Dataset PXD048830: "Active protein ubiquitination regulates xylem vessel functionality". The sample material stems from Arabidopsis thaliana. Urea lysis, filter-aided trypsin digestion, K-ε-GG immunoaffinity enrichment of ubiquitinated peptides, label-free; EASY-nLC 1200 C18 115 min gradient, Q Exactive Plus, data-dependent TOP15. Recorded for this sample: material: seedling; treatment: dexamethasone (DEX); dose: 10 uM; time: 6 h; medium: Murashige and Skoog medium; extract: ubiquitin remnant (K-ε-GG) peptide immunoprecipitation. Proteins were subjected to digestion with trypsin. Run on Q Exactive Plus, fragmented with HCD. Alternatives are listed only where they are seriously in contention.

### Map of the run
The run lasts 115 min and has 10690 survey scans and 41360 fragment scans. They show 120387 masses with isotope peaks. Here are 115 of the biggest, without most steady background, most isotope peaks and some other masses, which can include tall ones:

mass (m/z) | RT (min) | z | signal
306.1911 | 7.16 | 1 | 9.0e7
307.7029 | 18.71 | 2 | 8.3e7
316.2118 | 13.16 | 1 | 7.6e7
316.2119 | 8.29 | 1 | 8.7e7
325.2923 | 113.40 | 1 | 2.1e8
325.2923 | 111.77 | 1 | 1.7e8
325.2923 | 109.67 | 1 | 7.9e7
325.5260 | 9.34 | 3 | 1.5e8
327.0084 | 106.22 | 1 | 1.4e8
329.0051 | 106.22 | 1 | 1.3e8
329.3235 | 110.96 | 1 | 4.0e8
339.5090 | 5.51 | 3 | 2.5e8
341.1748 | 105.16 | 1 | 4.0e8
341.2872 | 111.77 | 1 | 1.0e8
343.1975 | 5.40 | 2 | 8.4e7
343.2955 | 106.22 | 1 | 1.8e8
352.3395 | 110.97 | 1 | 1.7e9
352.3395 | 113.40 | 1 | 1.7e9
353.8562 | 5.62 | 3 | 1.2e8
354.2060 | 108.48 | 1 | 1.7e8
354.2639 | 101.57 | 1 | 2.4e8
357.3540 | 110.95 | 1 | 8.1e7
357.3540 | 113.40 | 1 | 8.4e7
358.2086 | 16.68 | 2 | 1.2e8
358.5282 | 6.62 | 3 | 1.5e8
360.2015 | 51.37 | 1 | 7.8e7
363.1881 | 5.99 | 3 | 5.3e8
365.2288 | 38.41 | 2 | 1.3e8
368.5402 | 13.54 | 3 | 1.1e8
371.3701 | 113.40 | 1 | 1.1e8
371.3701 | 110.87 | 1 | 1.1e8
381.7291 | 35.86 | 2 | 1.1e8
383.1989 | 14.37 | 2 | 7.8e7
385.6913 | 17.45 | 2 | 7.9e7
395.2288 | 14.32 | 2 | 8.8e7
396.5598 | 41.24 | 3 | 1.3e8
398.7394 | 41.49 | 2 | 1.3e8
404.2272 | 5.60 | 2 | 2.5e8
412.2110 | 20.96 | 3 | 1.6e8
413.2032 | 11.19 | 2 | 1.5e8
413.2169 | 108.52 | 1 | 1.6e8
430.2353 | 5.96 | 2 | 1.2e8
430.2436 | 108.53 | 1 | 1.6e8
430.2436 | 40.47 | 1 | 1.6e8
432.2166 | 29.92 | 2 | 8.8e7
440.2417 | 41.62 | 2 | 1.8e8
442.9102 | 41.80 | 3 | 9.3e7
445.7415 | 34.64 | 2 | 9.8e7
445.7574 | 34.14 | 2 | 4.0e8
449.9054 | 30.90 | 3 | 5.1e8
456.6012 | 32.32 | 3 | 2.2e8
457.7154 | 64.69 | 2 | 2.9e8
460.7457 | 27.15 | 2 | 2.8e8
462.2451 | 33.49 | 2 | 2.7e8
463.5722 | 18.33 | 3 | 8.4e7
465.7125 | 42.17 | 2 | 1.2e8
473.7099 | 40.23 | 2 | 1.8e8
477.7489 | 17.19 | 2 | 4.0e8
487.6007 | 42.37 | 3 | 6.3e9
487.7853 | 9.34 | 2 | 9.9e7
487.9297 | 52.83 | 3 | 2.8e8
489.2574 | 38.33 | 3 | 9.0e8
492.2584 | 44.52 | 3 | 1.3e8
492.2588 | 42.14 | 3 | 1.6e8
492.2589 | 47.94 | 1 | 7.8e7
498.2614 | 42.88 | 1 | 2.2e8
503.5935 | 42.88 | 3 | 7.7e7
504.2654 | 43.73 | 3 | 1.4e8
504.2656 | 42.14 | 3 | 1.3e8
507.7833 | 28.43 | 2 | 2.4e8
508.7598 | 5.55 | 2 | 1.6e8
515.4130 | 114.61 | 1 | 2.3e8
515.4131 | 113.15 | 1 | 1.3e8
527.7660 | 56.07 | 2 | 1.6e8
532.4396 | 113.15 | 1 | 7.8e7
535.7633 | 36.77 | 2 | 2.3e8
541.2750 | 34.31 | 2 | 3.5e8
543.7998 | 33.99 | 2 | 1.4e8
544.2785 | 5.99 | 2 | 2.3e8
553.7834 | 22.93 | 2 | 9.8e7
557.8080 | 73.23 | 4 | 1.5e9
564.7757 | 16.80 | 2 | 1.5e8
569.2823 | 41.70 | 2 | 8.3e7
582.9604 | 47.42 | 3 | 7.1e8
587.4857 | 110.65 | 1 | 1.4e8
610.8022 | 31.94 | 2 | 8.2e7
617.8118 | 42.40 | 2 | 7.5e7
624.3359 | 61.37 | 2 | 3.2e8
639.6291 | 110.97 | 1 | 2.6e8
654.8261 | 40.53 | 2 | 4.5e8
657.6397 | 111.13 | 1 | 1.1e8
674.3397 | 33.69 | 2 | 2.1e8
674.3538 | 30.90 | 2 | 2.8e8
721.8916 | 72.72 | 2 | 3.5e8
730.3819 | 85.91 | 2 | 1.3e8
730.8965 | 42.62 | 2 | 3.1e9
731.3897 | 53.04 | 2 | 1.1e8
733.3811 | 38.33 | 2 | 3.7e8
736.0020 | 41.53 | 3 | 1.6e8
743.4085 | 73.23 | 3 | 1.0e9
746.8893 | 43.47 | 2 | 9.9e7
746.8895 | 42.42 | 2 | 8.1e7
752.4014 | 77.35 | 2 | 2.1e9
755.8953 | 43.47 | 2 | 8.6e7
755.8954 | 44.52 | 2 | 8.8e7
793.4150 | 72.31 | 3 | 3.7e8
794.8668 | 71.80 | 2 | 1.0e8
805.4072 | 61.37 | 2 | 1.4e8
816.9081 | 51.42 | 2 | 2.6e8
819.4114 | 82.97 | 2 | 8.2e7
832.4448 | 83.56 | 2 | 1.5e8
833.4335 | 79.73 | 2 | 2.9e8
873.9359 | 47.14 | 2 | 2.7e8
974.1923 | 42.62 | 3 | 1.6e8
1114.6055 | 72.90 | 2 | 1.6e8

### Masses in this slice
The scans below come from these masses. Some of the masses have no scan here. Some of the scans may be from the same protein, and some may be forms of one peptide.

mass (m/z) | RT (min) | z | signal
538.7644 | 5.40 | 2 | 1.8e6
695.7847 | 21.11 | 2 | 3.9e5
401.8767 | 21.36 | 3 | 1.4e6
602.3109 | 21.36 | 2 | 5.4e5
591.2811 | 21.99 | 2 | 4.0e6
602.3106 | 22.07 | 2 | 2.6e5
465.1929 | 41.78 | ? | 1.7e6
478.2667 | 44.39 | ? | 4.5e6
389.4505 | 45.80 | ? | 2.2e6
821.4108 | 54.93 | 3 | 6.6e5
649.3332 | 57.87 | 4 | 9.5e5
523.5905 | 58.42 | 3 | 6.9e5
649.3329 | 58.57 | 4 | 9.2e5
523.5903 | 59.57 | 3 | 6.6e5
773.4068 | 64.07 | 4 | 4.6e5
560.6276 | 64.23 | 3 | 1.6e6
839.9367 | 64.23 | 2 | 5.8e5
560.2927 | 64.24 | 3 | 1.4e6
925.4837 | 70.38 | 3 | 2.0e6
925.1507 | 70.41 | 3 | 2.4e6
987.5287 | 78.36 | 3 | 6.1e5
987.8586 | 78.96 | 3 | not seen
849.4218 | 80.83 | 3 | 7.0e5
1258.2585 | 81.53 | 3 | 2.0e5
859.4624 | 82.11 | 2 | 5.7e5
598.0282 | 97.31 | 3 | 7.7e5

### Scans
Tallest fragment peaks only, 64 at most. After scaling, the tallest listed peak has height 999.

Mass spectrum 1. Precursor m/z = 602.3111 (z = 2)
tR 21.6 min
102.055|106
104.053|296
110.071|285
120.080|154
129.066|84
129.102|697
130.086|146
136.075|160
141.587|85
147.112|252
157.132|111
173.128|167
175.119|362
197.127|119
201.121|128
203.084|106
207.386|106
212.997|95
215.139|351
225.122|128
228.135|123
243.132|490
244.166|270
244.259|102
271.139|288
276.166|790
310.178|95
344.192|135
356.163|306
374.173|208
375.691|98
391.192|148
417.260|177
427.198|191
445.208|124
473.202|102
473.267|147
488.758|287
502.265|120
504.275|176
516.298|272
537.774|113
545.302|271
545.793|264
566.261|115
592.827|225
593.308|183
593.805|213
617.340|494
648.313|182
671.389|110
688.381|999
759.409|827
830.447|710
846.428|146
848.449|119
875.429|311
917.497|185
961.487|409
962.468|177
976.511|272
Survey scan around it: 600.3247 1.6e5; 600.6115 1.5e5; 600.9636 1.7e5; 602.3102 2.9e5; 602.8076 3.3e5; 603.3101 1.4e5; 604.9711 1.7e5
Matched peaks: {"y1 +R": 175.12, "y2 +K(gg)": 417.26, "y4 +AE": 617.34, "y5 +A": 688.38, "y6 +A": 759.41, "y7 +A": 830.45, "y8 +M": 961.49, "b2 +EL": 243.13, "b3 +M": 374.17, "b4 +A": 445.21, "b2-H2O": 225.12, "b3-H2O": 356.16, "b4-H2O": 427.20, "a1": 102.06, "a2": 215.14, "precursor-H2O²⁺": 593.31, "precursor-NH3²⁺": 593.81, "int MA": 203.08, "M immonium": 104.05}
Peptide call: ELMAAAAEK(gg)R, probability 99%

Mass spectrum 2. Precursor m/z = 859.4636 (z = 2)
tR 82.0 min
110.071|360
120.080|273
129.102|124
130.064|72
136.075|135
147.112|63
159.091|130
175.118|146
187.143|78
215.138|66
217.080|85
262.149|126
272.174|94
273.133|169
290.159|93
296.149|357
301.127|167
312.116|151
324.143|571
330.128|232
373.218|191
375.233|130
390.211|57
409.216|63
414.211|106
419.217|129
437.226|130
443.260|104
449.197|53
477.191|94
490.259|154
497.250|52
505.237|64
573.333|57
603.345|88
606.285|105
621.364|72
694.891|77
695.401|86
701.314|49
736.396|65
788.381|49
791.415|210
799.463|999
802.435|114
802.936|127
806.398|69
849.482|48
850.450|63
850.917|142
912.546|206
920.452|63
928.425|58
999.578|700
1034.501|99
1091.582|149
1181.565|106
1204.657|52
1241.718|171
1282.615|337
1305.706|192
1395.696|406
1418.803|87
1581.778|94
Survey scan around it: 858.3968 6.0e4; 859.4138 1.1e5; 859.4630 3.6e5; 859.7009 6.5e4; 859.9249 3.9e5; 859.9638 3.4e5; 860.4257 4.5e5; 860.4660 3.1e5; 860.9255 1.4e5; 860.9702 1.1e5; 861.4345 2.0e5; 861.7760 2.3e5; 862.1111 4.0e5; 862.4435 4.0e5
Matched peaks: {"y1 +R": 175.12, "y2 +S": 262.15, "y3 +I": 375.23, "y4 +D": 490.26, "y5 +I": 603.35, "y7 +PV": 799.46, "y8 +L": 912.55, "y9 +S": 999.58, "y10 +K(gg)": 1241.72, "y10²⁺": 621.36, "y11²⁺ +F": 694.89, "y13²⁺ +TD": 802.94, "b3 +(ac)-ATD": 330.13, "b4 +F": 477.19, "b3-H2O": 312.12, "precursor-H2O²⁺": 850.45, "int K(gg)SL": 443.26, "int DFK(gg)": 505.24, "int TDFK(gg)": 606.29, "F immonium": 120.08}
Peptide call: (ac)-ATDFK(gg)SLPVIDISR, probability 99%
Apparently also in the isolation window: HWITFNEPWVFSR/2 at m/z 859.93, with b2 324.14, y3 409.22, b3 437.23, y6 791.42, y7 920.45, b7 928.43, y8 1034.50, y9 1181.57, y10 1282.62, y11 1395.70, y12 1581.78

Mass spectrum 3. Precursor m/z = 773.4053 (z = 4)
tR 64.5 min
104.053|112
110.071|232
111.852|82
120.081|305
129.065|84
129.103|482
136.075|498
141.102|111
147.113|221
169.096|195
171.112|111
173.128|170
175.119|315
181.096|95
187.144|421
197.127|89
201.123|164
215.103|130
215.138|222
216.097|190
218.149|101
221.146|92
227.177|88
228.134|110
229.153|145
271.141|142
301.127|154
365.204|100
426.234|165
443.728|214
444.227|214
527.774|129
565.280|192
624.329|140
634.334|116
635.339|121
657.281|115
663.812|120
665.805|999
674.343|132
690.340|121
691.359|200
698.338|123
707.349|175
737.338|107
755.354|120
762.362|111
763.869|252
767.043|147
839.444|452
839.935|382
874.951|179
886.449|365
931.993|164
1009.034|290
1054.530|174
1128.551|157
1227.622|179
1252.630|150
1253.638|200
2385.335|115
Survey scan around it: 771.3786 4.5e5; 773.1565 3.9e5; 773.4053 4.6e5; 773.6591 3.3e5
Matched peaks: {"y1 +K": 147.11, "y6": 690.34, "y8 +PV": 886.45, "y8²⁺": 443.73, "y10 +PA": 1054.53, "y10²⁺": 527.77, "y12 +PT": 1252.63, "y13²⁺ +E": 691.36, "y16²⁺ +PAK": 839.44, "y17²⁺ +A": 874.95, "b10": 1128.55, "b11 +V": 1227.62, "y1-H2O": 129.10, "b19-H2O²⁺": 1009.03, "int PAKE": 426.23, "y8²⁺ iso1": 444.23, "y12 iso1": 1253.64}
Peptide call: TSK(gg)VDVESPAVLAPAKEPTPAPVEVADEK via the M+2 peak, probability 90%

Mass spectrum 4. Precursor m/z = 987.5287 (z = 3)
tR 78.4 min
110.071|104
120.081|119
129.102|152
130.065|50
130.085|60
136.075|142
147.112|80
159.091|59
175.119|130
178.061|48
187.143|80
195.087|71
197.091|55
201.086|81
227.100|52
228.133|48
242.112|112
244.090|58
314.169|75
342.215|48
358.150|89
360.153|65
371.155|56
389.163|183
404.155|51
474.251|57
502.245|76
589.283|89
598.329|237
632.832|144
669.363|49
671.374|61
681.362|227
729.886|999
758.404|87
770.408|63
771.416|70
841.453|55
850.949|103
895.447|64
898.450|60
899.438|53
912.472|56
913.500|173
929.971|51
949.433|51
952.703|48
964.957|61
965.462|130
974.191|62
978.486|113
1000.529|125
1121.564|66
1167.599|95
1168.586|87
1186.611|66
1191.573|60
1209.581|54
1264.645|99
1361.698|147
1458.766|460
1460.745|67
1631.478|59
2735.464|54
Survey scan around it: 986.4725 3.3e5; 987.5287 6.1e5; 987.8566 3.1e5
Matched peaks: {"y1 +R": 175.12, "y5": 598.33, "y6 +A": 669.36, "y7 +T": 770.41, "y8 +A": 841.45, "y9 +A": 912.47, "y12 +PSA": 1167.60, "y13 +P": 1264.65, "y13²⁺": 632.83, "y14 +P": 1361.70, "y14²⁺": 681.36, "y15 +P": 1458.77, "y15²⁺": 729.89, "y16²⁺ +K(gg)": 850.95, "b4": 389.16, "b5 +I": 502.25, "b6 +S": 589.28, "y9-NH3": 895.45, "b3-H2O": 242.11, "b4-H2O": 371.16, "a5": 474.25, "int AE": 201.09, "int AEI": 314.17, "int PFD": 360.15, "int PFDLVV": 671.37, "F immonium": 120.08, "y7 iso1": 771.42}
Peptide call: STAEISPFDLVVK(gg)PPPPSAAATAPPTQR via the M+1 peak, probability 99%

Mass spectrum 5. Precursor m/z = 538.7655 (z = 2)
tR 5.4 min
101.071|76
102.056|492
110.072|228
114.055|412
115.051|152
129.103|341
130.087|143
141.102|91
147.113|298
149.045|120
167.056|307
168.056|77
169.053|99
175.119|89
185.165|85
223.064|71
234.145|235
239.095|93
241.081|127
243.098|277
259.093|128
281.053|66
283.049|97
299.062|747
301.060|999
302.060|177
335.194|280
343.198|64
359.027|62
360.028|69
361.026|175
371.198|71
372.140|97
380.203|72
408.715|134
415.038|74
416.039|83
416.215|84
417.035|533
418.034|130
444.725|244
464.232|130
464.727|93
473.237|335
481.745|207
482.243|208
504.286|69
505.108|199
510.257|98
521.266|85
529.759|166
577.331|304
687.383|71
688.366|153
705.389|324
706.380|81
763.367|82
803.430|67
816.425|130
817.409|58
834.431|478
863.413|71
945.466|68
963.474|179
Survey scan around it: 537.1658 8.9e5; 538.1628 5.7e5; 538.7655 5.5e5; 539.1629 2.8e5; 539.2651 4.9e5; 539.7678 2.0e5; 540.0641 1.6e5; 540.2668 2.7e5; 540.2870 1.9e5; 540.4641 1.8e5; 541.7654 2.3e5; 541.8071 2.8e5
Matched peaks: {"y1 +K": 147.11, "y2 +S": 234.15, "y3 +T": 335.19, "y4 +K(gg)": 577.33, "y5 +Q": 705.39, "y6 +E": 834.43, "y7 +E": 963.47, "y7²⁺": 482.24, "b1 +(ac)-A": 114.06, "b2 +E": 243.10, "b3 +E": 372.14, "y1-H2O": 129.10, "y1-NH3": 130.09, "y5-H2O": 687.38, "y5-NH3": 688.37, "y6-H2O": 816.43, "y6-NH3": 817.41, "y6-H2O²⁺": 408.72, "y7-H2O": 945.47, "y7-H2O²⁺": 473.24, "precursor-H2O²⁺": 529.76, "Q immonium": 101.07, "E immonium": 102.06}
Peptide call: (ac)-AEEQK(gg)TSK, probability 99%

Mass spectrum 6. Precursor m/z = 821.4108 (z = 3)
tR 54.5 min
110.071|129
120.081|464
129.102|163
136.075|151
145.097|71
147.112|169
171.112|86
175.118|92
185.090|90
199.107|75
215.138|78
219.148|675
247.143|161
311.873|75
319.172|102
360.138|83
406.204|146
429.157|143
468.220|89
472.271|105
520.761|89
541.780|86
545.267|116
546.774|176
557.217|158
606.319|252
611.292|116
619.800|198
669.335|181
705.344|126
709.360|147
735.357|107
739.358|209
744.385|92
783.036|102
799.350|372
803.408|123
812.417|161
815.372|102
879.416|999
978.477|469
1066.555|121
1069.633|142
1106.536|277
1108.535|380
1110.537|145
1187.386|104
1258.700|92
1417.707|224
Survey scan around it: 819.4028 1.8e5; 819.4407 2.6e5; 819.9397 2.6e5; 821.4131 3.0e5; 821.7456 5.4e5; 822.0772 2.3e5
Matched peaks: {"y1 +R": 175.12, "y3 +GS": 319.17, "y4 +S": 406.20, "y6 +TV": 606.32, "y7 +E": 735.36, "y9 +GS": 879.42, "y10 +V": 978.48, "y11 +Q": 1106.54, "y14 +PTI": 1417.71, "y14²⁺": 709.36, "y20²⁺": 1108.54, "y20³⁺": 739.36, "b2 +FV": 247.14, "y11-NH3²⁺": 545.27, "b14-NH3²⁺": 812.42, "a2": 219.15, "int PT-CO": 171.11, "int PS": 185.09, "int PT": 199.11, "int TI": 215.14, "int PSED": 429.16, "int PSEDQ": 557.22, "int PSEDQK(gg)": 799.35, "F immonium": 120.08}
Peptide call: FVPSEDQK(gg)PTIQVGSETVSGSR, probability 90%

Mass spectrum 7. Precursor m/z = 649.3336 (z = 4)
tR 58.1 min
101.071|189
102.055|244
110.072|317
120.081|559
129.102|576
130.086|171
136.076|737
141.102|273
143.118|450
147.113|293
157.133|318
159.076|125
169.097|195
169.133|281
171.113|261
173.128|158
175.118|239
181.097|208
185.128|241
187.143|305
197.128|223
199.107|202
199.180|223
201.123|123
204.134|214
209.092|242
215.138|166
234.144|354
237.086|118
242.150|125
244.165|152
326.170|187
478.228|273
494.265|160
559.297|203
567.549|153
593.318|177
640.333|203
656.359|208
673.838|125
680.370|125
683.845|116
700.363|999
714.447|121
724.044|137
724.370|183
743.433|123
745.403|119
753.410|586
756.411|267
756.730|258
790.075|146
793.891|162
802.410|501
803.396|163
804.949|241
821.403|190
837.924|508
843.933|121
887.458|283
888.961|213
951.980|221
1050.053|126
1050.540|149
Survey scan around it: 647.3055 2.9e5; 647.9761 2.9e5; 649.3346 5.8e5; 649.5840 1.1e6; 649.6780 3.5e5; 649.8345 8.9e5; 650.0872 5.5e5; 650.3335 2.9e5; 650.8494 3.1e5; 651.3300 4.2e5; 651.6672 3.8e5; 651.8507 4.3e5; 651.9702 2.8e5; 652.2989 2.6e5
Matched peaks: {"y1 +K": 147.11, "y2 +S": 234.14, "y6": 656.36, "y7 +P": 753.41, "y10²⁺ +IHN": 559.30, "y11²⁺ +K(gg)": 680.37, "y13²⁺ +DE": 802.41, "y14²⁺ +A": 837.92, "y15²⁺ +V": 887.46, "y16²⁺ +E": 951.98, "y18³⁺ +PV": 700.36, "y19³⁺ +A": 724.04, "y20⁴⁺ +P": 567.55, "y21³⁺ +T": 790.08, "b8": 821.40, "y1-H2O": 129.10, "y1-NH3": 130.09, "y13-NH3²⁺": 793.89, "b2-H2O": 209.09, "b5-H2O": 478.23, "b8-H2O": 803.40, "a1": 102.06, "a2": 199.11, "int PA-CO": 141.10, "int VA-CO": 143.12, "int PA": 169.10, "int PV-CO": 169.13, "int VA": 171.11, "int PV": 197.13, "int PVE": 326.17, "H immonium": 110.07}
Peptide call: EPTPAPVEVADEK(gg)IHNPPPVESK, probability 99%

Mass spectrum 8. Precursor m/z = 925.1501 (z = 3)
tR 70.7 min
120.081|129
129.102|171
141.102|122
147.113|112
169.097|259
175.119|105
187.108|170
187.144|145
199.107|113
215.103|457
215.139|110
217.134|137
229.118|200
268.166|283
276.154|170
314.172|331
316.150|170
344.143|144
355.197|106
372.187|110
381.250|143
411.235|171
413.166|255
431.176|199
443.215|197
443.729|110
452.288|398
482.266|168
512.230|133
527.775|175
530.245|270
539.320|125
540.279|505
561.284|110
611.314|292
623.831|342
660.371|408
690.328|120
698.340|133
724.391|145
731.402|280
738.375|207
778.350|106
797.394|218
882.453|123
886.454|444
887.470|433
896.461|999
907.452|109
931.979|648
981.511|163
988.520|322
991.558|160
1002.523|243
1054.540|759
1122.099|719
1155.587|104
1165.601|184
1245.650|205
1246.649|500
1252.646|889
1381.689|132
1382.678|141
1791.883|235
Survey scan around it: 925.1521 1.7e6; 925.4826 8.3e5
Matched peaks: {"y1 +K": 147.11, "y2 +E": 276.15, "y5 +VAD": 561.28, "y6 +E": 690.33, "y8 +PV": 886.45, "y8²⁺": 443.73, "y10 +PA": 1054.54, "y10²⁺": 527.78, "y11 +T": 1155.59, "y12 +P": 1252.65, "y13 +E": 1381.69, "y16 +PAK(gg)": 1791.88, "y16²⁺": 896.46, "y17²⁺ +A": 931.98, "y18²⁺ +L": 988.52, "y21²⁺ +PAV": 1122.10, "y22²⁺ +S": 1165.60, "b2 +VD": 215.10, "b3 +V": 314.17, "b4 +E": 443.22, "b5 +S": 530.25, "b7 +PA": 698.34, "b8 +V": 797.39, "b10 +LA": 981.51, "y1-H2O": 129.10, "y16-H2O²⁺": 887.47, "b5-H2O": 512.23, "a2": 187.11, "int PA-CO": 141.10, "int PA": 169.10, "int PT": 199.11, "int VE": 229.12, "int PAV": 268.17, "int VES": 316.15, "int DVE": 344.14, "int SPAV": 355.20, "int K(gg)E": 372.19, "int PAVL": 381.25, "int PAK(gg)": 411.24, "int DVES": 431.18, "int PAVLA": 452.29, "int PAK(gg)E": 540.28, "int PAK(gg)EPT": 738.38}
Peptide call: VDVESPAVLAPAK(gg)EPTPAPVEVADEK via the M+1 peak, probability 99%

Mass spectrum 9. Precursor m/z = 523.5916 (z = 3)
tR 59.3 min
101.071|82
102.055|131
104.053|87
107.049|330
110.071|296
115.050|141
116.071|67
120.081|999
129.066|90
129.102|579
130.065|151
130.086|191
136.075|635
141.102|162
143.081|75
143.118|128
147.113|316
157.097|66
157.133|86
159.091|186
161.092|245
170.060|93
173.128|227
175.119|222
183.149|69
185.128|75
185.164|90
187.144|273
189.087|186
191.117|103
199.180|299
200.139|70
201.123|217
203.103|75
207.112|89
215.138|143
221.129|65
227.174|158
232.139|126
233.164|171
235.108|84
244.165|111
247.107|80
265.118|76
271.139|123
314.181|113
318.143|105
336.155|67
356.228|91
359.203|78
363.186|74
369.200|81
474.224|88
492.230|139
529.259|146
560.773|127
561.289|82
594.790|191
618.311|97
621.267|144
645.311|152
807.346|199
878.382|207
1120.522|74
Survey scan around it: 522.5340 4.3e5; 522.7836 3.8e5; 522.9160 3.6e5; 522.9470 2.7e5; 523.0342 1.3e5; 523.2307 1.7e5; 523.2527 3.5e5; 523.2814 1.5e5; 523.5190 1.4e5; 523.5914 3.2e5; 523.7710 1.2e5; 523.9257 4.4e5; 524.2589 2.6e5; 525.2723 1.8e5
Matched peaks: {"y1 +K": 147.11, "y3 +SE": 363.19, "y4 +E": 492.23, "y5 +E": 621.27, "y6 +W": 807.35, "y7 +A": 878.38, "y8 +K(gg)": 1120.52, "y8²⁺": 560.77, "b2 +TS": 189.09, "b3 +F": 336.16, "y1-H2O": 129.10, "y1-NH3": 130.09, "y4-H2O": 474.22, "b3-H2O": 318.14, "b9-H2O²⁺": 594.79, "a2": 161.09, "E immonium": 102.06, "F immonium": 120.08, "W immonium": 159.09}
Peptide call: TSFIK(gg)AWEESEK, probability 99%

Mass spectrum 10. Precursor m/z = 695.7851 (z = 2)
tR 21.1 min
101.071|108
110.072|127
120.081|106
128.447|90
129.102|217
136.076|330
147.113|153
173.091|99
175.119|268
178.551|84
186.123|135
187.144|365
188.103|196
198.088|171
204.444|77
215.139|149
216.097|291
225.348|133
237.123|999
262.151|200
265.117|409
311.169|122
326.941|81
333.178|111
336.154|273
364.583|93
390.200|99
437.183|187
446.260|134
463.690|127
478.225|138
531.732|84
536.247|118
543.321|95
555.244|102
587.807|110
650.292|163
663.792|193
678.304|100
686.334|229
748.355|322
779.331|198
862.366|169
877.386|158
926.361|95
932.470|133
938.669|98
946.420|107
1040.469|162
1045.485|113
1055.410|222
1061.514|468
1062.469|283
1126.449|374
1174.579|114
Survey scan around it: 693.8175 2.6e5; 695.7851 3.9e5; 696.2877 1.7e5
Matched peaks: {"y1 +R": 175.12, "y3 +M(ox)D": 437.18, "y4 +V": 536.25, "y5 +N": 650.29, "y6 +E": 779.33, "y7 +M(ox)": 926.36, "y7²⁺": 463.69, "y8 +E": 1055.41, "y9 +A": 1126.45, "b2 +TY": 265.12, "b3 +A": 336.15, "y7-CH4SO": 862.37, "a2": 237.12, "Y immonium": 136.08}
Peptide call: TYAEM(ox)ENVM(ox)DR, probability 99%

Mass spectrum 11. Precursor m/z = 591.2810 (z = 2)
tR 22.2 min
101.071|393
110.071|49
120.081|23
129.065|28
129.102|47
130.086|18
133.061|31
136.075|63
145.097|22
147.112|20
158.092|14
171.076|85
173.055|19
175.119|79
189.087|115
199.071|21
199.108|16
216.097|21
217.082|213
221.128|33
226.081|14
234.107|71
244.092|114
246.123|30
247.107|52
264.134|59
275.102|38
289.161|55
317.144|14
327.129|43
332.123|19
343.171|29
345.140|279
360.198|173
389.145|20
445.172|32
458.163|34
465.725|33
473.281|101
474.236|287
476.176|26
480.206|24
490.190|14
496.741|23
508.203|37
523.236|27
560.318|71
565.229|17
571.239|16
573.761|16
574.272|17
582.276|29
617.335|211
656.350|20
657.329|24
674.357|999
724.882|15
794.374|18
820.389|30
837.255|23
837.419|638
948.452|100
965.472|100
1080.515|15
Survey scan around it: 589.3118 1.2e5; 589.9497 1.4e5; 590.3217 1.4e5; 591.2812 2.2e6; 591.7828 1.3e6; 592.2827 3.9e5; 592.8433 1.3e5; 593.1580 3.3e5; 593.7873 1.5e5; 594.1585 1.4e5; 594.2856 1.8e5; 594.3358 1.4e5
Matched peaks: {"y1 +R": 175.12, "y2 +N": 289.16, "y3 +A": 360.20, "y4 +I": 473.28, "y5 +S": 560.32, "y6 +G": 617.34, "y7 +G": 674.36, "y8 +Y": 837.42, "y9 +Q": 965.47, "b2 +TD": 217.08, "b3 +Q": 345.14, "b4 +Y": 508.20, "b5 +G": 565.23, "y1-NH3": 158.09, "y3-NH3": 343.17, "y7-H2O": 656.35, "y7-NH3": 657.33, "y8-NH3": 820.39, "y9-NH3": 948.45, "y9-H2O²⁺": 474.24, "b2-H2O": 199.07, "b3-H2O": 327.13, "b4-H2O": 490.19, "a2": 189.09, "a3": 317.14, "a4": 480.21, "precursor-H2O²⁺": 582.28, "int DQ-CO": 216.10, "int DQ": 244.09, "Q immonium": 101.07, "Y immonium": 136.08}
Peptide call: TDQYGGSIANR, probability 99%

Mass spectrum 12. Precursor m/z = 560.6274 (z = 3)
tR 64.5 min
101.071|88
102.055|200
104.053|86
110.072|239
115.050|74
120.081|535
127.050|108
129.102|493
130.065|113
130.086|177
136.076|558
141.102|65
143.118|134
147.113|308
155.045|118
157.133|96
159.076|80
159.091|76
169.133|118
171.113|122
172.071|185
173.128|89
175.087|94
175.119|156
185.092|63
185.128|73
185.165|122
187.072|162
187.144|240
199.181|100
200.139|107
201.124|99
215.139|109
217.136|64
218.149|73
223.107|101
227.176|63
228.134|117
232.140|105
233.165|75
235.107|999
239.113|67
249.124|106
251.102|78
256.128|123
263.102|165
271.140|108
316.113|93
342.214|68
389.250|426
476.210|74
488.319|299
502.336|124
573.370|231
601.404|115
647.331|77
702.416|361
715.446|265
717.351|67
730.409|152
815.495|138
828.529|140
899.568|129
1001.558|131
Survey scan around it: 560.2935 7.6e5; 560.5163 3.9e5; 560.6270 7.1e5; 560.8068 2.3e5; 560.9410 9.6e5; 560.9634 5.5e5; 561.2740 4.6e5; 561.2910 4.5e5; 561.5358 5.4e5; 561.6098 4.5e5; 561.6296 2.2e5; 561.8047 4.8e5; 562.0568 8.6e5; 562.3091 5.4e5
Matched peaks: {"y1 +K": 147.11, "y2 +K(gg)": 389.25, "y3 +V": 488.32, "y4 +I": 601.40, "y5 +N": 715.45, "y6 +L": 828.53, "y7 +A": 899.57, "b2 +DF": 263.10, "y1-H2O": 129.10, "y1-NH3": 130.09, "a2": 235.11, "int GEE": 316.11, "E immonium": 102.06, "F immonium": 120.08}
Peptide call: DFGEETTALNIVK(gg)K via the M+1 peak, probability 99%

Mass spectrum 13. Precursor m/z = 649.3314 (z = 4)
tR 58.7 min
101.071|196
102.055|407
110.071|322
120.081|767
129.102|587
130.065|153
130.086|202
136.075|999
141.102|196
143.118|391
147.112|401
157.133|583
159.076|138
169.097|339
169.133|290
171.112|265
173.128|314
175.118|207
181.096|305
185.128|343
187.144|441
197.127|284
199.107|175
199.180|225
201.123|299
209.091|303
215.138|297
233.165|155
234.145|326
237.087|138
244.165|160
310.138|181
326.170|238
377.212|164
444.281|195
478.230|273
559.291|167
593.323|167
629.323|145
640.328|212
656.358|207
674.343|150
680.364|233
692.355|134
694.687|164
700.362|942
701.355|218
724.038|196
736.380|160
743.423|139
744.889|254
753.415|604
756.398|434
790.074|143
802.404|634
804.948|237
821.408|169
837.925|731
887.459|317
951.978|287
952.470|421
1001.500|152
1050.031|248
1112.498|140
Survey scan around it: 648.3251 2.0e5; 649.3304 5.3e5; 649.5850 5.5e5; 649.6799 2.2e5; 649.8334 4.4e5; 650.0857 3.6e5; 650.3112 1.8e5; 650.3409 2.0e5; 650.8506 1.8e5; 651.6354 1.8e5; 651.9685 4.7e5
Same precursor as scan 7. The peaks in common include scan 7's y11²⁺, y13²⁺, y14²⁺, y15²⁺, y16²⁺, y18³⁺, y19³⁺ and y21³⁺.
Matched peaks: {"y1 +K": 147.11, "y2 +S": 234.15, "y6": 656.36, "y7 +P": 753.42, "y7²⁺": 377.21, "y11²⁺": 680.36, "y12²⁺ +E": 744.89, "y13²⁺ +D": 802.40, "y14²⁺ +A": 837.93, "y15²⁺ +V": 887.46, "y16²⁺ +E": 951.98, "y17²⁺ +V": 1001.50, "y18²⁺ +P": 1050.03, "y18³⁺": 700.36, "y19³⁺ +A": 724.04, "y20³⁺ +P": 756.40, "y21³⁺ +T": 790.07, "b7": 692.36, "b8 +E": 821.41, "y1-H2O": 129.10, "y1-NH3": 130.09, "y7-NH3": 736.38, "b2-H2O": 209.09, "b3-H2O": 310.14, "b5-H2O": 478.23, "b7-H2O": 674.34, "a1": 102.06, "a2": 199.11, "int PA-CO": 141.10, "int VA-CO": 143.12, "int PA": 169.10, "int PV-CO": 169.13, "int VA": 171.11, "int PV": 197.13, "int PVE": 326.17, "H immonium": 110.07}
Peptide call: EPTPAPVEVADEK(gg)IHNPPPVESK, probability 99%

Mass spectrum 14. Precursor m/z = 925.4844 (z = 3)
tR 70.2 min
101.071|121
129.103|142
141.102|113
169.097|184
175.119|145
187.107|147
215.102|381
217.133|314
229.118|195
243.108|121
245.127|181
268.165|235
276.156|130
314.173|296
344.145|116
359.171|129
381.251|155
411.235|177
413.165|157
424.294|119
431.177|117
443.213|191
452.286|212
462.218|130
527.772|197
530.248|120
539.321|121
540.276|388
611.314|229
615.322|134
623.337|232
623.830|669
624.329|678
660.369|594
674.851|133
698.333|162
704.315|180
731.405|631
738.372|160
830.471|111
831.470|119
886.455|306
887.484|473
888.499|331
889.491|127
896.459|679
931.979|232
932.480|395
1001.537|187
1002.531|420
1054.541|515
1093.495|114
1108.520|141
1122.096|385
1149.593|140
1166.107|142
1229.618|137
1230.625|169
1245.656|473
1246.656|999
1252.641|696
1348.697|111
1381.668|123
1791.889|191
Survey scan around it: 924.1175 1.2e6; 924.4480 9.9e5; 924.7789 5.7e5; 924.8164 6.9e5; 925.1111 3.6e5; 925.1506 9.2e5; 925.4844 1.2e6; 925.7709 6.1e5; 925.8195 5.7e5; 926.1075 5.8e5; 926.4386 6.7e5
Matched peaks: {"y2 +EK": 276.16, "y4 +AD": 462.22, "y8": 886.46, "y10 +PA": 1054.54, "y10²⁺": 527.77, "y12 +PT": 1252.64, "y13 +E": 1381.67, "y16 +PAK(gg)": 1791.89, "y16²⁺": 896.46, "y17²⁺ +A": 931.98, "y21²⁺": 1122.10, "b2 +VD": 215.10, "b3 +V": 314.17, "b4 +E": 443.21, "b5 +S": 530.25, "b7 +PA": 698.33, "b12": 1149.59, "y1-H2O": 129.10, "a2": 187.11, "int PAV": 268.17, "int DVE": 344.15, "int PAVL": 381.25, "int PAK(gg)": 411.24, "int DVES": 431.18, "int PAVLA": 452.29, "int PAK(gg)E": 540.28, "int PAK(gg)EPT": 738.37, "y17²⁺ iso1": 932.48}
Peptide call: VDVESPAVLAPAK(gg)EPTPAPVEVADEK via the M+2 peak, probability 99%

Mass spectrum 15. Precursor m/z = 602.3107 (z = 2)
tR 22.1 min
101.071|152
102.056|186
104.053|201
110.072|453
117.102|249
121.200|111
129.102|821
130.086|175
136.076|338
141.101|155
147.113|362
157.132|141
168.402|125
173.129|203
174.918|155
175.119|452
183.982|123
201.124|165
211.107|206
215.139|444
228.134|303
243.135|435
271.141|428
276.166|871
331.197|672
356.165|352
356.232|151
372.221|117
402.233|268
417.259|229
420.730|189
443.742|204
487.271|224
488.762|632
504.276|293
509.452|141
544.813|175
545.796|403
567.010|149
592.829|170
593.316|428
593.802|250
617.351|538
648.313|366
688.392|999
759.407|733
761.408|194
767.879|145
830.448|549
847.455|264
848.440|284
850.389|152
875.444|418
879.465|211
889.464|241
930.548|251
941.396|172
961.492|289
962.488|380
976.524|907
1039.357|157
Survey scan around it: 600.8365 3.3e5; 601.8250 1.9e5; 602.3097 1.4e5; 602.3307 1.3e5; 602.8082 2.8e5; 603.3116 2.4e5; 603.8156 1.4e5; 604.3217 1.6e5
Same precursor as scan 1. The peaks in common include scan 1's b2, y1, y2, y6, y7 and y8.
Matched peaks: {"y1 +R": 175.12, "y2 +K(gg)": 417.26, "y6": 759.41, "y7 +A": 830.45, "y8 +M": 961.49, "b2 +EL": 243.14, "b3-H2O": 356.17, "a1": 102.06, "a2": 215.14, "precursor-NH3²⁺": 593.80, "M immonium": 104.05}
Peptide call: ELMAAAAEK(gg)R, probability 99%

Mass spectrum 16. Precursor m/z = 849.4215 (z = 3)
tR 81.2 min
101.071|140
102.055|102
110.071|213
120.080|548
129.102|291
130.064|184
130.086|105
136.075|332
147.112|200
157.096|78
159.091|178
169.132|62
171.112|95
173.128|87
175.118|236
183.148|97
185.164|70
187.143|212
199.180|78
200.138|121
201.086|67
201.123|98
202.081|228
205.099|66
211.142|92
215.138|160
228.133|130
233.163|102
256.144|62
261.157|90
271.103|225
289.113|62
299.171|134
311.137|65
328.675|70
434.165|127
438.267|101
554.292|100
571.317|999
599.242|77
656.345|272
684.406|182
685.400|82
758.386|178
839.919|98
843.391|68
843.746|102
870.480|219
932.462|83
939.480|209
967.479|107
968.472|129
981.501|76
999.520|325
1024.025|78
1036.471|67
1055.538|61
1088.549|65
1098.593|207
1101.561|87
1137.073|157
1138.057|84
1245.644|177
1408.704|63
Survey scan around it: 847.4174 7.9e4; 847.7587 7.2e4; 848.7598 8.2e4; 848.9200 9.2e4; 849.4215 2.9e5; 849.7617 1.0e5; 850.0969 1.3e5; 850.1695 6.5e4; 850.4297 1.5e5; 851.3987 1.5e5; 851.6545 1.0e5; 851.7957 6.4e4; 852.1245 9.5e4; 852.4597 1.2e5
Matched peaks: {"y1 +K": 147.11, "y3²⁺ +PP": 171.11, "y4 +P": 438.27, "y9": 968.47, "b2 +LF": 261.16, "b14²⁺": 839.92, "y1-H2O": 129.10, "y1-NH3": 130.09, "b9-H2O": 1101.56, "a2": 233.16, "E immonium": 102.06, "F immonium": 120.08, "Y immonium": 136.08}
Peptide call: LFGK(gg)EGYPLVDIMTGENEPPPK via the M+1 peak, probability 40%; or LFGK(gg)EGYPLVDIMTGEN(deam)EPPPK, probability 10%
Deamidation and a 13C precursor both add about 1 Da.

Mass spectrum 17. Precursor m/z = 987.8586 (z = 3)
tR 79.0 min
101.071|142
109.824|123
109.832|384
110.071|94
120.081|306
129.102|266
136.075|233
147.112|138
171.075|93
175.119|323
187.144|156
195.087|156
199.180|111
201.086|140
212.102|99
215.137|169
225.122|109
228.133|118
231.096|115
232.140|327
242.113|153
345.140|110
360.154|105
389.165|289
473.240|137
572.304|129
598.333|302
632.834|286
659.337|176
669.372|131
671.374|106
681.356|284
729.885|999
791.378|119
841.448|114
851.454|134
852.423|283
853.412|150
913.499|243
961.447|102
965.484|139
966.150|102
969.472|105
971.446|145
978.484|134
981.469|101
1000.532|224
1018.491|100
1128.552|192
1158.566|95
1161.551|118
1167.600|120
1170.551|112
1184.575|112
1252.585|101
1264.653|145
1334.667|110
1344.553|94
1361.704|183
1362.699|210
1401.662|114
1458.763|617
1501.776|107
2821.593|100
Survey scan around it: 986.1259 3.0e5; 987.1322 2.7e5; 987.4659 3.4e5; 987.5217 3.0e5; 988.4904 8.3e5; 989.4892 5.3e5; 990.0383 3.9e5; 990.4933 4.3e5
Matched peaks: {"y1 +R": 175.12, "y5": 598.33, "y6 +A": 669.37, "y8 +AT": 841.45, "y12": 1167.60, "y13 +P": 1264.65, "y13²⁺": 632.83, "y14 +P": 1361.70, "y14²⁺": 681.36, "y15 +P": 1458.76, "y15²⁺": 729.89, "b4": 389.17, "b13": 1501.78, "b2-H2O": 171.08, "b3-H2O": 242.11, "int PFD": 360.15, "int PFDL": 473.24, "int PFDLV": 572.30, "int PFDLVV": 671.37, "Q immonium": 101.07, "F immonium": 120.08, "y14 iso1": 1362.70}
Peptide call: STAEISPFDLVVK(gg)PPPPSAAATAPPTQR via the M+2 peak, probability 90%

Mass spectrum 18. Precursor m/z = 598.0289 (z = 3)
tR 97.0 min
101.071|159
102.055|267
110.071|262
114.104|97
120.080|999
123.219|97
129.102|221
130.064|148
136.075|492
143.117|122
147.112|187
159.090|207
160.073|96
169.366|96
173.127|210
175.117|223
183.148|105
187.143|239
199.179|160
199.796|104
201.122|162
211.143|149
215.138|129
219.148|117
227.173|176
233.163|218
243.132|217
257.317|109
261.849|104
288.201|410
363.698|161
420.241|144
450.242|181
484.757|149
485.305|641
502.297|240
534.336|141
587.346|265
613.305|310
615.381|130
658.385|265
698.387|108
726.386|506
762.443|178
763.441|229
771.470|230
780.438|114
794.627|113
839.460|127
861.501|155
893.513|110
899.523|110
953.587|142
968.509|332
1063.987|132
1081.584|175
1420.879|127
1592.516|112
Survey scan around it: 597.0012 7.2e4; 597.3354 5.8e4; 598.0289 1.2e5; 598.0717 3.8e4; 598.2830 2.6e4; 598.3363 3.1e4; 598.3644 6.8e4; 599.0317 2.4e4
Matched peaks: {"y1 +K": 147.11, "y4 +PLQ": 485.31, "y8": 953.59, "b5": 450.24, "b6 +Y": 613.31, "b7 +I": 726.39, "b7²⁺": 363.70, "b8 +L": 839.46, "b8²⁺": 420.24, "b9 +E": 968.51, "b9²⁺": 484.76, "b10 +L": 1081.58, "y1-H2O": 129.10, "a7": 698.39, "Q immonium": 101.07, "E immonium": 102.06, "H immonium": 110.07, "Y immonium": 136.08}
Peptide call: HGGVVYILELLLPLQK, probability 99%

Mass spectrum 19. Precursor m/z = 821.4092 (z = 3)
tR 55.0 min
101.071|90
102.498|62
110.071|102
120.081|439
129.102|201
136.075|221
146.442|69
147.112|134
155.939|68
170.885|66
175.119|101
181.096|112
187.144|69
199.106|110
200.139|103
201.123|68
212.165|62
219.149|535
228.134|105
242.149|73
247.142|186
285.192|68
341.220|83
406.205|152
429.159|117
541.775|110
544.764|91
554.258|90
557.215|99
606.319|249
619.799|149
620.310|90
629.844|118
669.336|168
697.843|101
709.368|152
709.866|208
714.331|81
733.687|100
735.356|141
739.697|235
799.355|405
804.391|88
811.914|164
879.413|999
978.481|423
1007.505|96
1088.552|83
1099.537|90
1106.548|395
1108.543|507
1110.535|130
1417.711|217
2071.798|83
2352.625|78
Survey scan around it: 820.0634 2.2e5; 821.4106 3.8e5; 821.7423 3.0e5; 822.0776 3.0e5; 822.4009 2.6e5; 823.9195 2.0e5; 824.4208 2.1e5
Same precursor as scan 6. The peaks in common include scan 6's y6, y7, y9, y10, y11, y14, y14²⁺ and y20²⁺.
Matched peaks: {"y1 +R": 175.12, "y4 +SGS": 406.21, "y6 +TV": 606.32, "y7 +E": 735.36, "y9 +GS": 879.41, "y10 +V": 978.48, "y11 +Q": 1106.55, "y14 +PTI": 1417.71, "y14²⁺": 709.37, "y20²⁺": 1108.54, "b2 +FV": 247.14, "y8-H2O": 804.39, "y11-H2O": 1088.55, "y11-H2O²⁺": 544.76, "y18-H2O²⁺": 1007.51, "y20-H2O²⁺": 1099.54, "b14-H2O²⁺": 811.91, "a2": 219.15, "int PT-H2O": 181.10, "int PT": 199.11, "int QV-CO": 200.14, "int TV": 201.12, "int QV": 228.13, "int IQ": 242.15, "int IQV": 341.22, "int PSED": 429.16, "int PSEDQ": 557.22, "int PSEDQK(gg)": 799.36, "Q immonium": 101.07, "F immonium": 120.08, "y14²⁺ iso1": 709.87}
Peptide call: FVPSEDQK(gg)PTIQVGSETVSGSR, probability 90%

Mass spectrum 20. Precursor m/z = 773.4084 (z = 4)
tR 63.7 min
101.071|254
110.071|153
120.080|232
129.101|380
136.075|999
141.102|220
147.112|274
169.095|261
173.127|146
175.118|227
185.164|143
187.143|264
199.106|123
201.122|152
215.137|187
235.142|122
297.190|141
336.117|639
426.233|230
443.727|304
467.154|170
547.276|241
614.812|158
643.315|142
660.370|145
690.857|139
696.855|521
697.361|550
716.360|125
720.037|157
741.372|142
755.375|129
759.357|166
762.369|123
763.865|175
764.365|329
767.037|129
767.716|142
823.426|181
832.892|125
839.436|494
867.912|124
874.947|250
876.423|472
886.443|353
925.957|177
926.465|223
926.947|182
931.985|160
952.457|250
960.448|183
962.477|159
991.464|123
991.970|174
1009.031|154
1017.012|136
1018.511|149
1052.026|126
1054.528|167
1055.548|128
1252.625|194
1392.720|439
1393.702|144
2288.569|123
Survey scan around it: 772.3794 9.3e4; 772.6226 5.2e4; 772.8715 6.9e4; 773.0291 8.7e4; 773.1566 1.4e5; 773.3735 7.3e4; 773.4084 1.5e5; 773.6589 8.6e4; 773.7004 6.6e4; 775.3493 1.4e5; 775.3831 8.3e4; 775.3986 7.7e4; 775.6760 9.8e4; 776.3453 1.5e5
Matched peaks: {"y1 +K": 147.11, "y8": 886.44, "y8²⁺": 443.73, "y10 +PA": 1054.53, "y12 +PT": 1252.63, "y14²⁺ +KE": 755.38, "y16²⁺ +PA": 839.44, "y17²⁺ +A": 874.95, "b8": 960.45, "y1-H2O": 129.10, "b13-H2O": 1393.70, "b13-H2O²⁺": 697.36, "b19-H2O²⁺": 1009.03, "int PAK": 297.19, "int PAKE": 426.23}
Peptide call: TSK(gg)VDVESPAVLAPAKEPTPAPVEVADEK via the M+2 peak, probability 90%

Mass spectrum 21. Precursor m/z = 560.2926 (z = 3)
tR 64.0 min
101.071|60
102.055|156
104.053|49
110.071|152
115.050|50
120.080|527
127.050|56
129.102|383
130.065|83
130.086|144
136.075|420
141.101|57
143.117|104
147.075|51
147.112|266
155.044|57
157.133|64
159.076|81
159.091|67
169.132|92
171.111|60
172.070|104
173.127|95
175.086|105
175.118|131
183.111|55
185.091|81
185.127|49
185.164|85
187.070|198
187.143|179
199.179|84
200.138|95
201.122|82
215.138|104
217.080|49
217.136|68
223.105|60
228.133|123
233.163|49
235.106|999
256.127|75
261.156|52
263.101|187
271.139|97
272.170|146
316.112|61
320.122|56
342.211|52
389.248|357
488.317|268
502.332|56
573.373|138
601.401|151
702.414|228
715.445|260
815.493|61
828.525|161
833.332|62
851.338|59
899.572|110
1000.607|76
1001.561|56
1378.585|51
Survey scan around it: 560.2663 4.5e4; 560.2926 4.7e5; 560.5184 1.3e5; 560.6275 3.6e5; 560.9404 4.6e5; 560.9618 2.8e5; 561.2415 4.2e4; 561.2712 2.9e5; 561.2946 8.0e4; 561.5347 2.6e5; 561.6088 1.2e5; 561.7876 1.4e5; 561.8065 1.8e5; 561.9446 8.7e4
Matched peaks: {"y1 +K": 147.11, "y2 +K(gg)": 389.25, "y3 +V": 488.32, "y4 +I": 601.40, "y5 +N": 715.45, "y6 +L": 828.53, "y8 +TA": 1000.61, "b2 +DF": 263.10, "b3 +G": 320.12, "b8": 851.34, "y1-H2O": 129.10, "y1-NH3": 130.09, "b8-H2O": 833.33, "a2": 235.11, "int AL-CO": 157.13, "int GE-CO": 159.08, "int AL": 185.13, "int GE": 187.07, "int LN-CO": 200.14, "int LN": 228.13, "int GEE": 316.11, "int VK(gg)": 342.21, "E immonium": 102.06, "F immonium": 120.08}
Peptide call: DFGEETTALNIVK(gg)K, probability 99%

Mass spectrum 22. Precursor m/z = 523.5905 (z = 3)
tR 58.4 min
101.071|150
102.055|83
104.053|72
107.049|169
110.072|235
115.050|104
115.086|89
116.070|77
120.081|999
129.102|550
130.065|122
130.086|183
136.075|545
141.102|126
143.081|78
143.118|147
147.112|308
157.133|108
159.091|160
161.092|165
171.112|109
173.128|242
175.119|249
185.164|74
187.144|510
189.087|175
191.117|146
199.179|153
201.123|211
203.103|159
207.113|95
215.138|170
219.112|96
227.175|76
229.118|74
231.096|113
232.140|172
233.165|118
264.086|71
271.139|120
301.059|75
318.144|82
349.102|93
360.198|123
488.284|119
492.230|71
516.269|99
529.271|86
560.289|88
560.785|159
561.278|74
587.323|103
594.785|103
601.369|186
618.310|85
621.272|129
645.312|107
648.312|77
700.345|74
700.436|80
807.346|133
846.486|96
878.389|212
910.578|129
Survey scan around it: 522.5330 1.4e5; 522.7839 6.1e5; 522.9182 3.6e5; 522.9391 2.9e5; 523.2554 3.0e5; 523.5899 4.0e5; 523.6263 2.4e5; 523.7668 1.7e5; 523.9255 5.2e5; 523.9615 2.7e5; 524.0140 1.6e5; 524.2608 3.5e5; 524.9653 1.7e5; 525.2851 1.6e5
The same precursor as scan 9. Recurring here: that scan's b2, y1, y4, y5, y6 and y7.
Matched peaks: {"y1 +K": 147.11, "y4 +ESE": 492.23, "y5 +E": 621.27, "y6 +W": 807.35, "y7 +A": 878.39, "b2 +TS": 189.09, "y1-H2O": 129.10, "y1-NH3": 130.09, "b3-H2O": 318.14, "b9-H2O²⁺": 594.79, "a2": 161.09, "E immonium": 102.06, "F immonium": 120.08, "W immonium": 159.09}
Peptide call: TSFIK(gg)AWEESEK, probability 99%

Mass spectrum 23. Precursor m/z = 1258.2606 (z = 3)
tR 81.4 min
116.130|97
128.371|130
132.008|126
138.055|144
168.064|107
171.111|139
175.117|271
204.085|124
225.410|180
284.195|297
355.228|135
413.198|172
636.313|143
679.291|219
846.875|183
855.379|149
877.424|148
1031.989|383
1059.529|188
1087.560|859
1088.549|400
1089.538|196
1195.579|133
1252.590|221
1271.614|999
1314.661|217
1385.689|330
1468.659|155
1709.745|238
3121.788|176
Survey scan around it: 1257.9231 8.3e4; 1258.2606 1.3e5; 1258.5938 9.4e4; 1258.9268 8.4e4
Matched peaks: {"y8": 877.42, "y10 +PI": 1087.56, "b2 +AV": 171.11, "b3 +I": 284.20, "b4 +A": 355.23, "b11": 1195.58}
Peptide call: AVIASFTNFEDSSSNQK(gg)DEAMAGGLPIESASDLQK via the M+1 peak, probability 50%

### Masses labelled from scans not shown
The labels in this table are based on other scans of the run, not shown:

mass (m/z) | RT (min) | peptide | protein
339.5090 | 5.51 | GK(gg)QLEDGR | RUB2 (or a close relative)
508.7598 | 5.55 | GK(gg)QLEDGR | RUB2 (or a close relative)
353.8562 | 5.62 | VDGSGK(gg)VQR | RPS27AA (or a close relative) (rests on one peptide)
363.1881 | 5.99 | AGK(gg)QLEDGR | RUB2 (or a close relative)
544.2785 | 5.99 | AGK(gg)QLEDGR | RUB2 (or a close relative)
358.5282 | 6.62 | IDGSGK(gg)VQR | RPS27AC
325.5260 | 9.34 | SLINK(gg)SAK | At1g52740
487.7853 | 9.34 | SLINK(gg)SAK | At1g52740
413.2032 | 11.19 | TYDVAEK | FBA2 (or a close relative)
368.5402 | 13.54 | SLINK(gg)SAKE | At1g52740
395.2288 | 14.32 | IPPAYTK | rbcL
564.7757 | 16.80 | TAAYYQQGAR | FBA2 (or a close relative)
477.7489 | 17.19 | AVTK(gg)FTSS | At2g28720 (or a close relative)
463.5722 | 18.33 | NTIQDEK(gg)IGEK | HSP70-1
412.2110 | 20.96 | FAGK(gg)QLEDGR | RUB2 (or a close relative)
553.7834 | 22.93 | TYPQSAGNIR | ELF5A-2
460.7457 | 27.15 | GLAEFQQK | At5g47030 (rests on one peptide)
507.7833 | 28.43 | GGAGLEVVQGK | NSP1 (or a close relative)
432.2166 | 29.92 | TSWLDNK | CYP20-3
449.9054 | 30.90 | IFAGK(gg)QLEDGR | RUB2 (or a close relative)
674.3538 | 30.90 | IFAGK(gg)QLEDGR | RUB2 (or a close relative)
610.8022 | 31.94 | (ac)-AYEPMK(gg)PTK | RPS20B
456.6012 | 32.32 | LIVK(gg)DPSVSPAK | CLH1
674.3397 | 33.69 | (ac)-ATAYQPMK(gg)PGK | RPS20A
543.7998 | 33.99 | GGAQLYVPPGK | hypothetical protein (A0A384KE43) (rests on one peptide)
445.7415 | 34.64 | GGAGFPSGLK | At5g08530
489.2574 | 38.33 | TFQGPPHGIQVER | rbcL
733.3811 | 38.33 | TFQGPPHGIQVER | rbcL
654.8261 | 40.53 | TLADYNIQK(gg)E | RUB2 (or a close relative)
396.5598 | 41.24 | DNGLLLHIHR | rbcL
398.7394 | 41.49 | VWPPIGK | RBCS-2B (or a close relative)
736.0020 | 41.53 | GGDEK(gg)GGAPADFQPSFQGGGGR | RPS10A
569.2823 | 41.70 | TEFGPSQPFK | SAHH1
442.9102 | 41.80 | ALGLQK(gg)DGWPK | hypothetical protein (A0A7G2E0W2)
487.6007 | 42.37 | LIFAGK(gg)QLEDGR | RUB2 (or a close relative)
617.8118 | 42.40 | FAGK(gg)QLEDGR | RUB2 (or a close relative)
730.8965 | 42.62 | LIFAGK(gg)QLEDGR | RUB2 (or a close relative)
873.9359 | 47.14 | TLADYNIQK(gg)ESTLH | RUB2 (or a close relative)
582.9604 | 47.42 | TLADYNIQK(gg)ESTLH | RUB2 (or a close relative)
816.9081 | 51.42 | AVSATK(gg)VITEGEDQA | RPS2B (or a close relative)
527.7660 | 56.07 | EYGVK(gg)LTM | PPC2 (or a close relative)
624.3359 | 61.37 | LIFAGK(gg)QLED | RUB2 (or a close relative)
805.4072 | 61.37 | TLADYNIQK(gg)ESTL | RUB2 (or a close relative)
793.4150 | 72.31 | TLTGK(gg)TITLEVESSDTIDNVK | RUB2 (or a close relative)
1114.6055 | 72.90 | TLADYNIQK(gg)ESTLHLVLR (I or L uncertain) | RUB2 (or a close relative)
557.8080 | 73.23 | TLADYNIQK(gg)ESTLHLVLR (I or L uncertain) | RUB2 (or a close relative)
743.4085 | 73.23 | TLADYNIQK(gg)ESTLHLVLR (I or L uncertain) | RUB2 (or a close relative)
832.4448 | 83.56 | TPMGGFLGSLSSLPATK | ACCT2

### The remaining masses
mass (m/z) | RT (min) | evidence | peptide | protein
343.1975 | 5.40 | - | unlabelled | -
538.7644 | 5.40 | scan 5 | (ac)-AEEQK(gg)TSK | DBP
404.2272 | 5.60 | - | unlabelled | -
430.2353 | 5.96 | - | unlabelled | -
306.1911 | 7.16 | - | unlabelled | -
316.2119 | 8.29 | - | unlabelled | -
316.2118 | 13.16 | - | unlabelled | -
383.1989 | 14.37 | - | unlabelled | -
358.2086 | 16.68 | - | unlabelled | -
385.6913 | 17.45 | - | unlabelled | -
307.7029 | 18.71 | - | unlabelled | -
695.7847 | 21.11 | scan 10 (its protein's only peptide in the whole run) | TYAEM(ox)ENVM(ox)DR | Mge2 (rests on one peptide)
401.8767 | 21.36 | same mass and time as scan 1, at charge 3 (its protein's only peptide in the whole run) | ELMAAAAEK(gg)R | hypothetical protein (A0A7G2E0N8) (rests on one peptide)
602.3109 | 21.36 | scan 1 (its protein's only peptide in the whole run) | ELMAAAAEK(gg)R | hypothetical protein (A0A7G2E0N8) (rests on one peptide)
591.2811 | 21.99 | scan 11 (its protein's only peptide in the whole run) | TDQYGGSIANR | OPR3 (rests on one peptide)
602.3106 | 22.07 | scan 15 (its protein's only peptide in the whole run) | ELMAAAAEK(gg)R | hypothetical protein (A0A7G2E0N8) (rests on one peptide)
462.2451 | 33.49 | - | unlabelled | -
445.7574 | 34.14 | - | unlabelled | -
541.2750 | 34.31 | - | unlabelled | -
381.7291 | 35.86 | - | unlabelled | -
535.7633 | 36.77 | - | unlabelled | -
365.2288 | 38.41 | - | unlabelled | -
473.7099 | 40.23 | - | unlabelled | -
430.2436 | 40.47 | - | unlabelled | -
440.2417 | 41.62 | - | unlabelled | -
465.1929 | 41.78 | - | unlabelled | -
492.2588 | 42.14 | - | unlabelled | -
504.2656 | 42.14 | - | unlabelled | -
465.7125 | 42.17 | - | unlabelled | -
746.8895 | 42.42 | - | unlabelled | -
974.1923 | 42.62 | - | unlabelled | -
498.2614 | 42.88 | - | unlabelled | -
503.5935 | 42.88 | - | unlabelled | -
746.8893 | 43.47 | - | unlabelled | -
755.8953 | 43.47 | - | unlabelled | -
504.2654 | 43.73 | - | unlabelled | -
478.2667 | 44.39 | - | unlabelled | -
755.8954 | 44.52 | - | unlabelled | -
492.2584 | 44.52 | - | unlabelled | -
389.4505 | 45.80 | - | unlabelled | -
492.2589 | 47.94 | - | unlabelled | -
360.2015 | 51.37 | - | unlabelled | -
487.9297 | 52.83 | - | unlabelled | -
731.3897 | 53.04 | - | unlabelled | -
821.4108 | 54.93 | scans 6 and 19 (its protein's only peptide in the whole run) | FVPSEDQK(gg)PTIQVGSETVSGSR | F24B22.250 (rests on one peptide)
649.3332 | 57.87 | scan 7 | EPTPAPVEVADEK(gg)IHNPPPVESK | DBP
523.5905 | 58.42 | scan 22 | TSFIK(gg)AWEESEK | DBP
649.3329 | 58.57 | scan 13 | EPTPAPVEVADEK(gg)IHNPPPVESK | DBP
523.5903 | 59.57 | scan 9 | TSFIK(gg)AWEESEK | DBP
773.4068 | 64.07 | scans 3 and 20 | TSK(gg)VDVESPAVLAPAKEPTPAPVEVADEK via the M+2 peak | DBP
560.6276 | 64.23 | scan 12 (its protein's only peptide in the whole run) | DFGEETTALNIVK(gg)K via the M+1 peak | RPS12C (rests on one peptide)
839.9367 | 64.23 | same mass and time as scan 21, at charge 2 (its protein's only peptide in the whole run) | DFGEETTALNIVK(gg)K | RPS12C (rests on one peptide)
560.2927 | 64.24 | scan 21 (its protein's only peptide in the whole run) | DFGEETTALNIVK(gg)K | RPS12C (rests on one peptide)
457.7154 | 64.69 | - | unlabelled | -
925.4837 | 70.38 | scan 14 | VDVESPAVLAPAK(gg)EPTPAPVEVADEK via the M+2 peak | DBP
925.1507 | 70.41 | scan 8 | VDVESPAVLAPAK(gg)EPTPAPVEVADEK via the M+1 peak | DBP
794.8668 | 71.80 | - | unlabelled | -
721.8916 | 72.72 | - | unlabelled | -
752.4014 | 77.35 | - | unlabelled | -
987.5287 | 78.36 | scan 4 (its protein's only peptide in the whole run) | STAEISPFDLVVK(gg)PPPPSAAATAPPTQR via the M+1 peak | F24B22.250 (rests on one peptide)
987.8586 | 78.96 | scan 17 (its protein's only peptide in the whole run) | STAEISPFDLVVK(gg)PPPPSAAATAPPTQR via the M+2 peak | F24B22.250 (rests on one peptide)
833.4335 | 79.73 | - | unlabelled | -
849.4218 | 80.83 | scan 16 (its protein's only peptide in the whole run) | LFGK(gg)EGYPLVDIMTGENEPPPK via the M+1 peak (only a guess) | NAPRT1, if the peptide is right (rests on one peptide)
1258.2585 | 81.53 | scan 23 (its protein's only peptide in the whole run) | AVIASFTNFEDSSSNQK(gg)DEAMAGGLPIESASDLQK via the M+1 peak (only a guess) | hypothetical protein (A0A7G2E0N8), if the peptide is right (rests on one peptide)
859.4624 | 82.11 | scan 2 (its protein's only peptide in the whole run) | (ac)-ATDFK(gg)SLPVIDISR | 2ODDC23.1 (rests on one peptide)
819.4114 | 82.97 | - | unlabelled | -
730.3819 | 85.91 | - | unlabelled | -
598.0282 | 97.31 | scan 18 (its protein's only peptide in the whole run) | HGGVVYILELLLPLQK | GRV2 (rests on one peptide)
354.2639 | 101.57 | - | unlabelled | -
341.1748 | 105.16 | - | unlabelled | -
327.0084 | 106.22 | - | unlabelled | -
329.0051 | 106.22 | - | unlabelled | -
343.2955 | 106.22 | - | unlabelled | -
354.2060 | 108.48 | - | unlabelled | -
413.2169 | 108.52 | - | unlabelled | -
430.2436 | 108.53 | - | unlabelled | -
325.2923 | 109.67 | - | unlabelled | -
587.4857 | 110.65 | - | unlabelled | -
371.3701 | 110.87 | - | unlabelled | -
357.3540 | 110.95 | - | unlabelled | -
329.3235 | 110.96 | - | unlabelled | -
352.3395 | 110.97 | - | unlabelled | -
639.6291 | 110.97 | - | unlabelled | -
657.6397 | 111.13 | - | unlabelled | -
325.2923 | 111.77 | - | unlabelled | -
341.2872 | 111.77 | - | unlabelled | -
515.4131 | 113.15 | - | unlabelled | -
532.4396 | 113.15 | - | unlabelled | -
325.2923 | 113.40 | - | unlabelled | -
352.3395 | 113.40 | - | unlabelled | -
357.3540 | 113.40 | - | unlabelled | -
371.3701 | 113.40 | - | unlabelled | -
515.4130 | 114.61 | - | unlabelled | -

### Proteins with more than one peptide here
- Scans 3, 5, 7, 8, 9, 13, 14, 20 and 22: 5 peptides of Remorin (DBP, O80837). These scans cover residues 2-45 and 82-93 of its 190 residues.
- Scans 4, 6, 17 and 19: 2 peptides of Uncharacterized protein F24B22.250 (F24B22.250, Q9M377). These scans cover residues 11-38 and 82-103 of its 363 residues.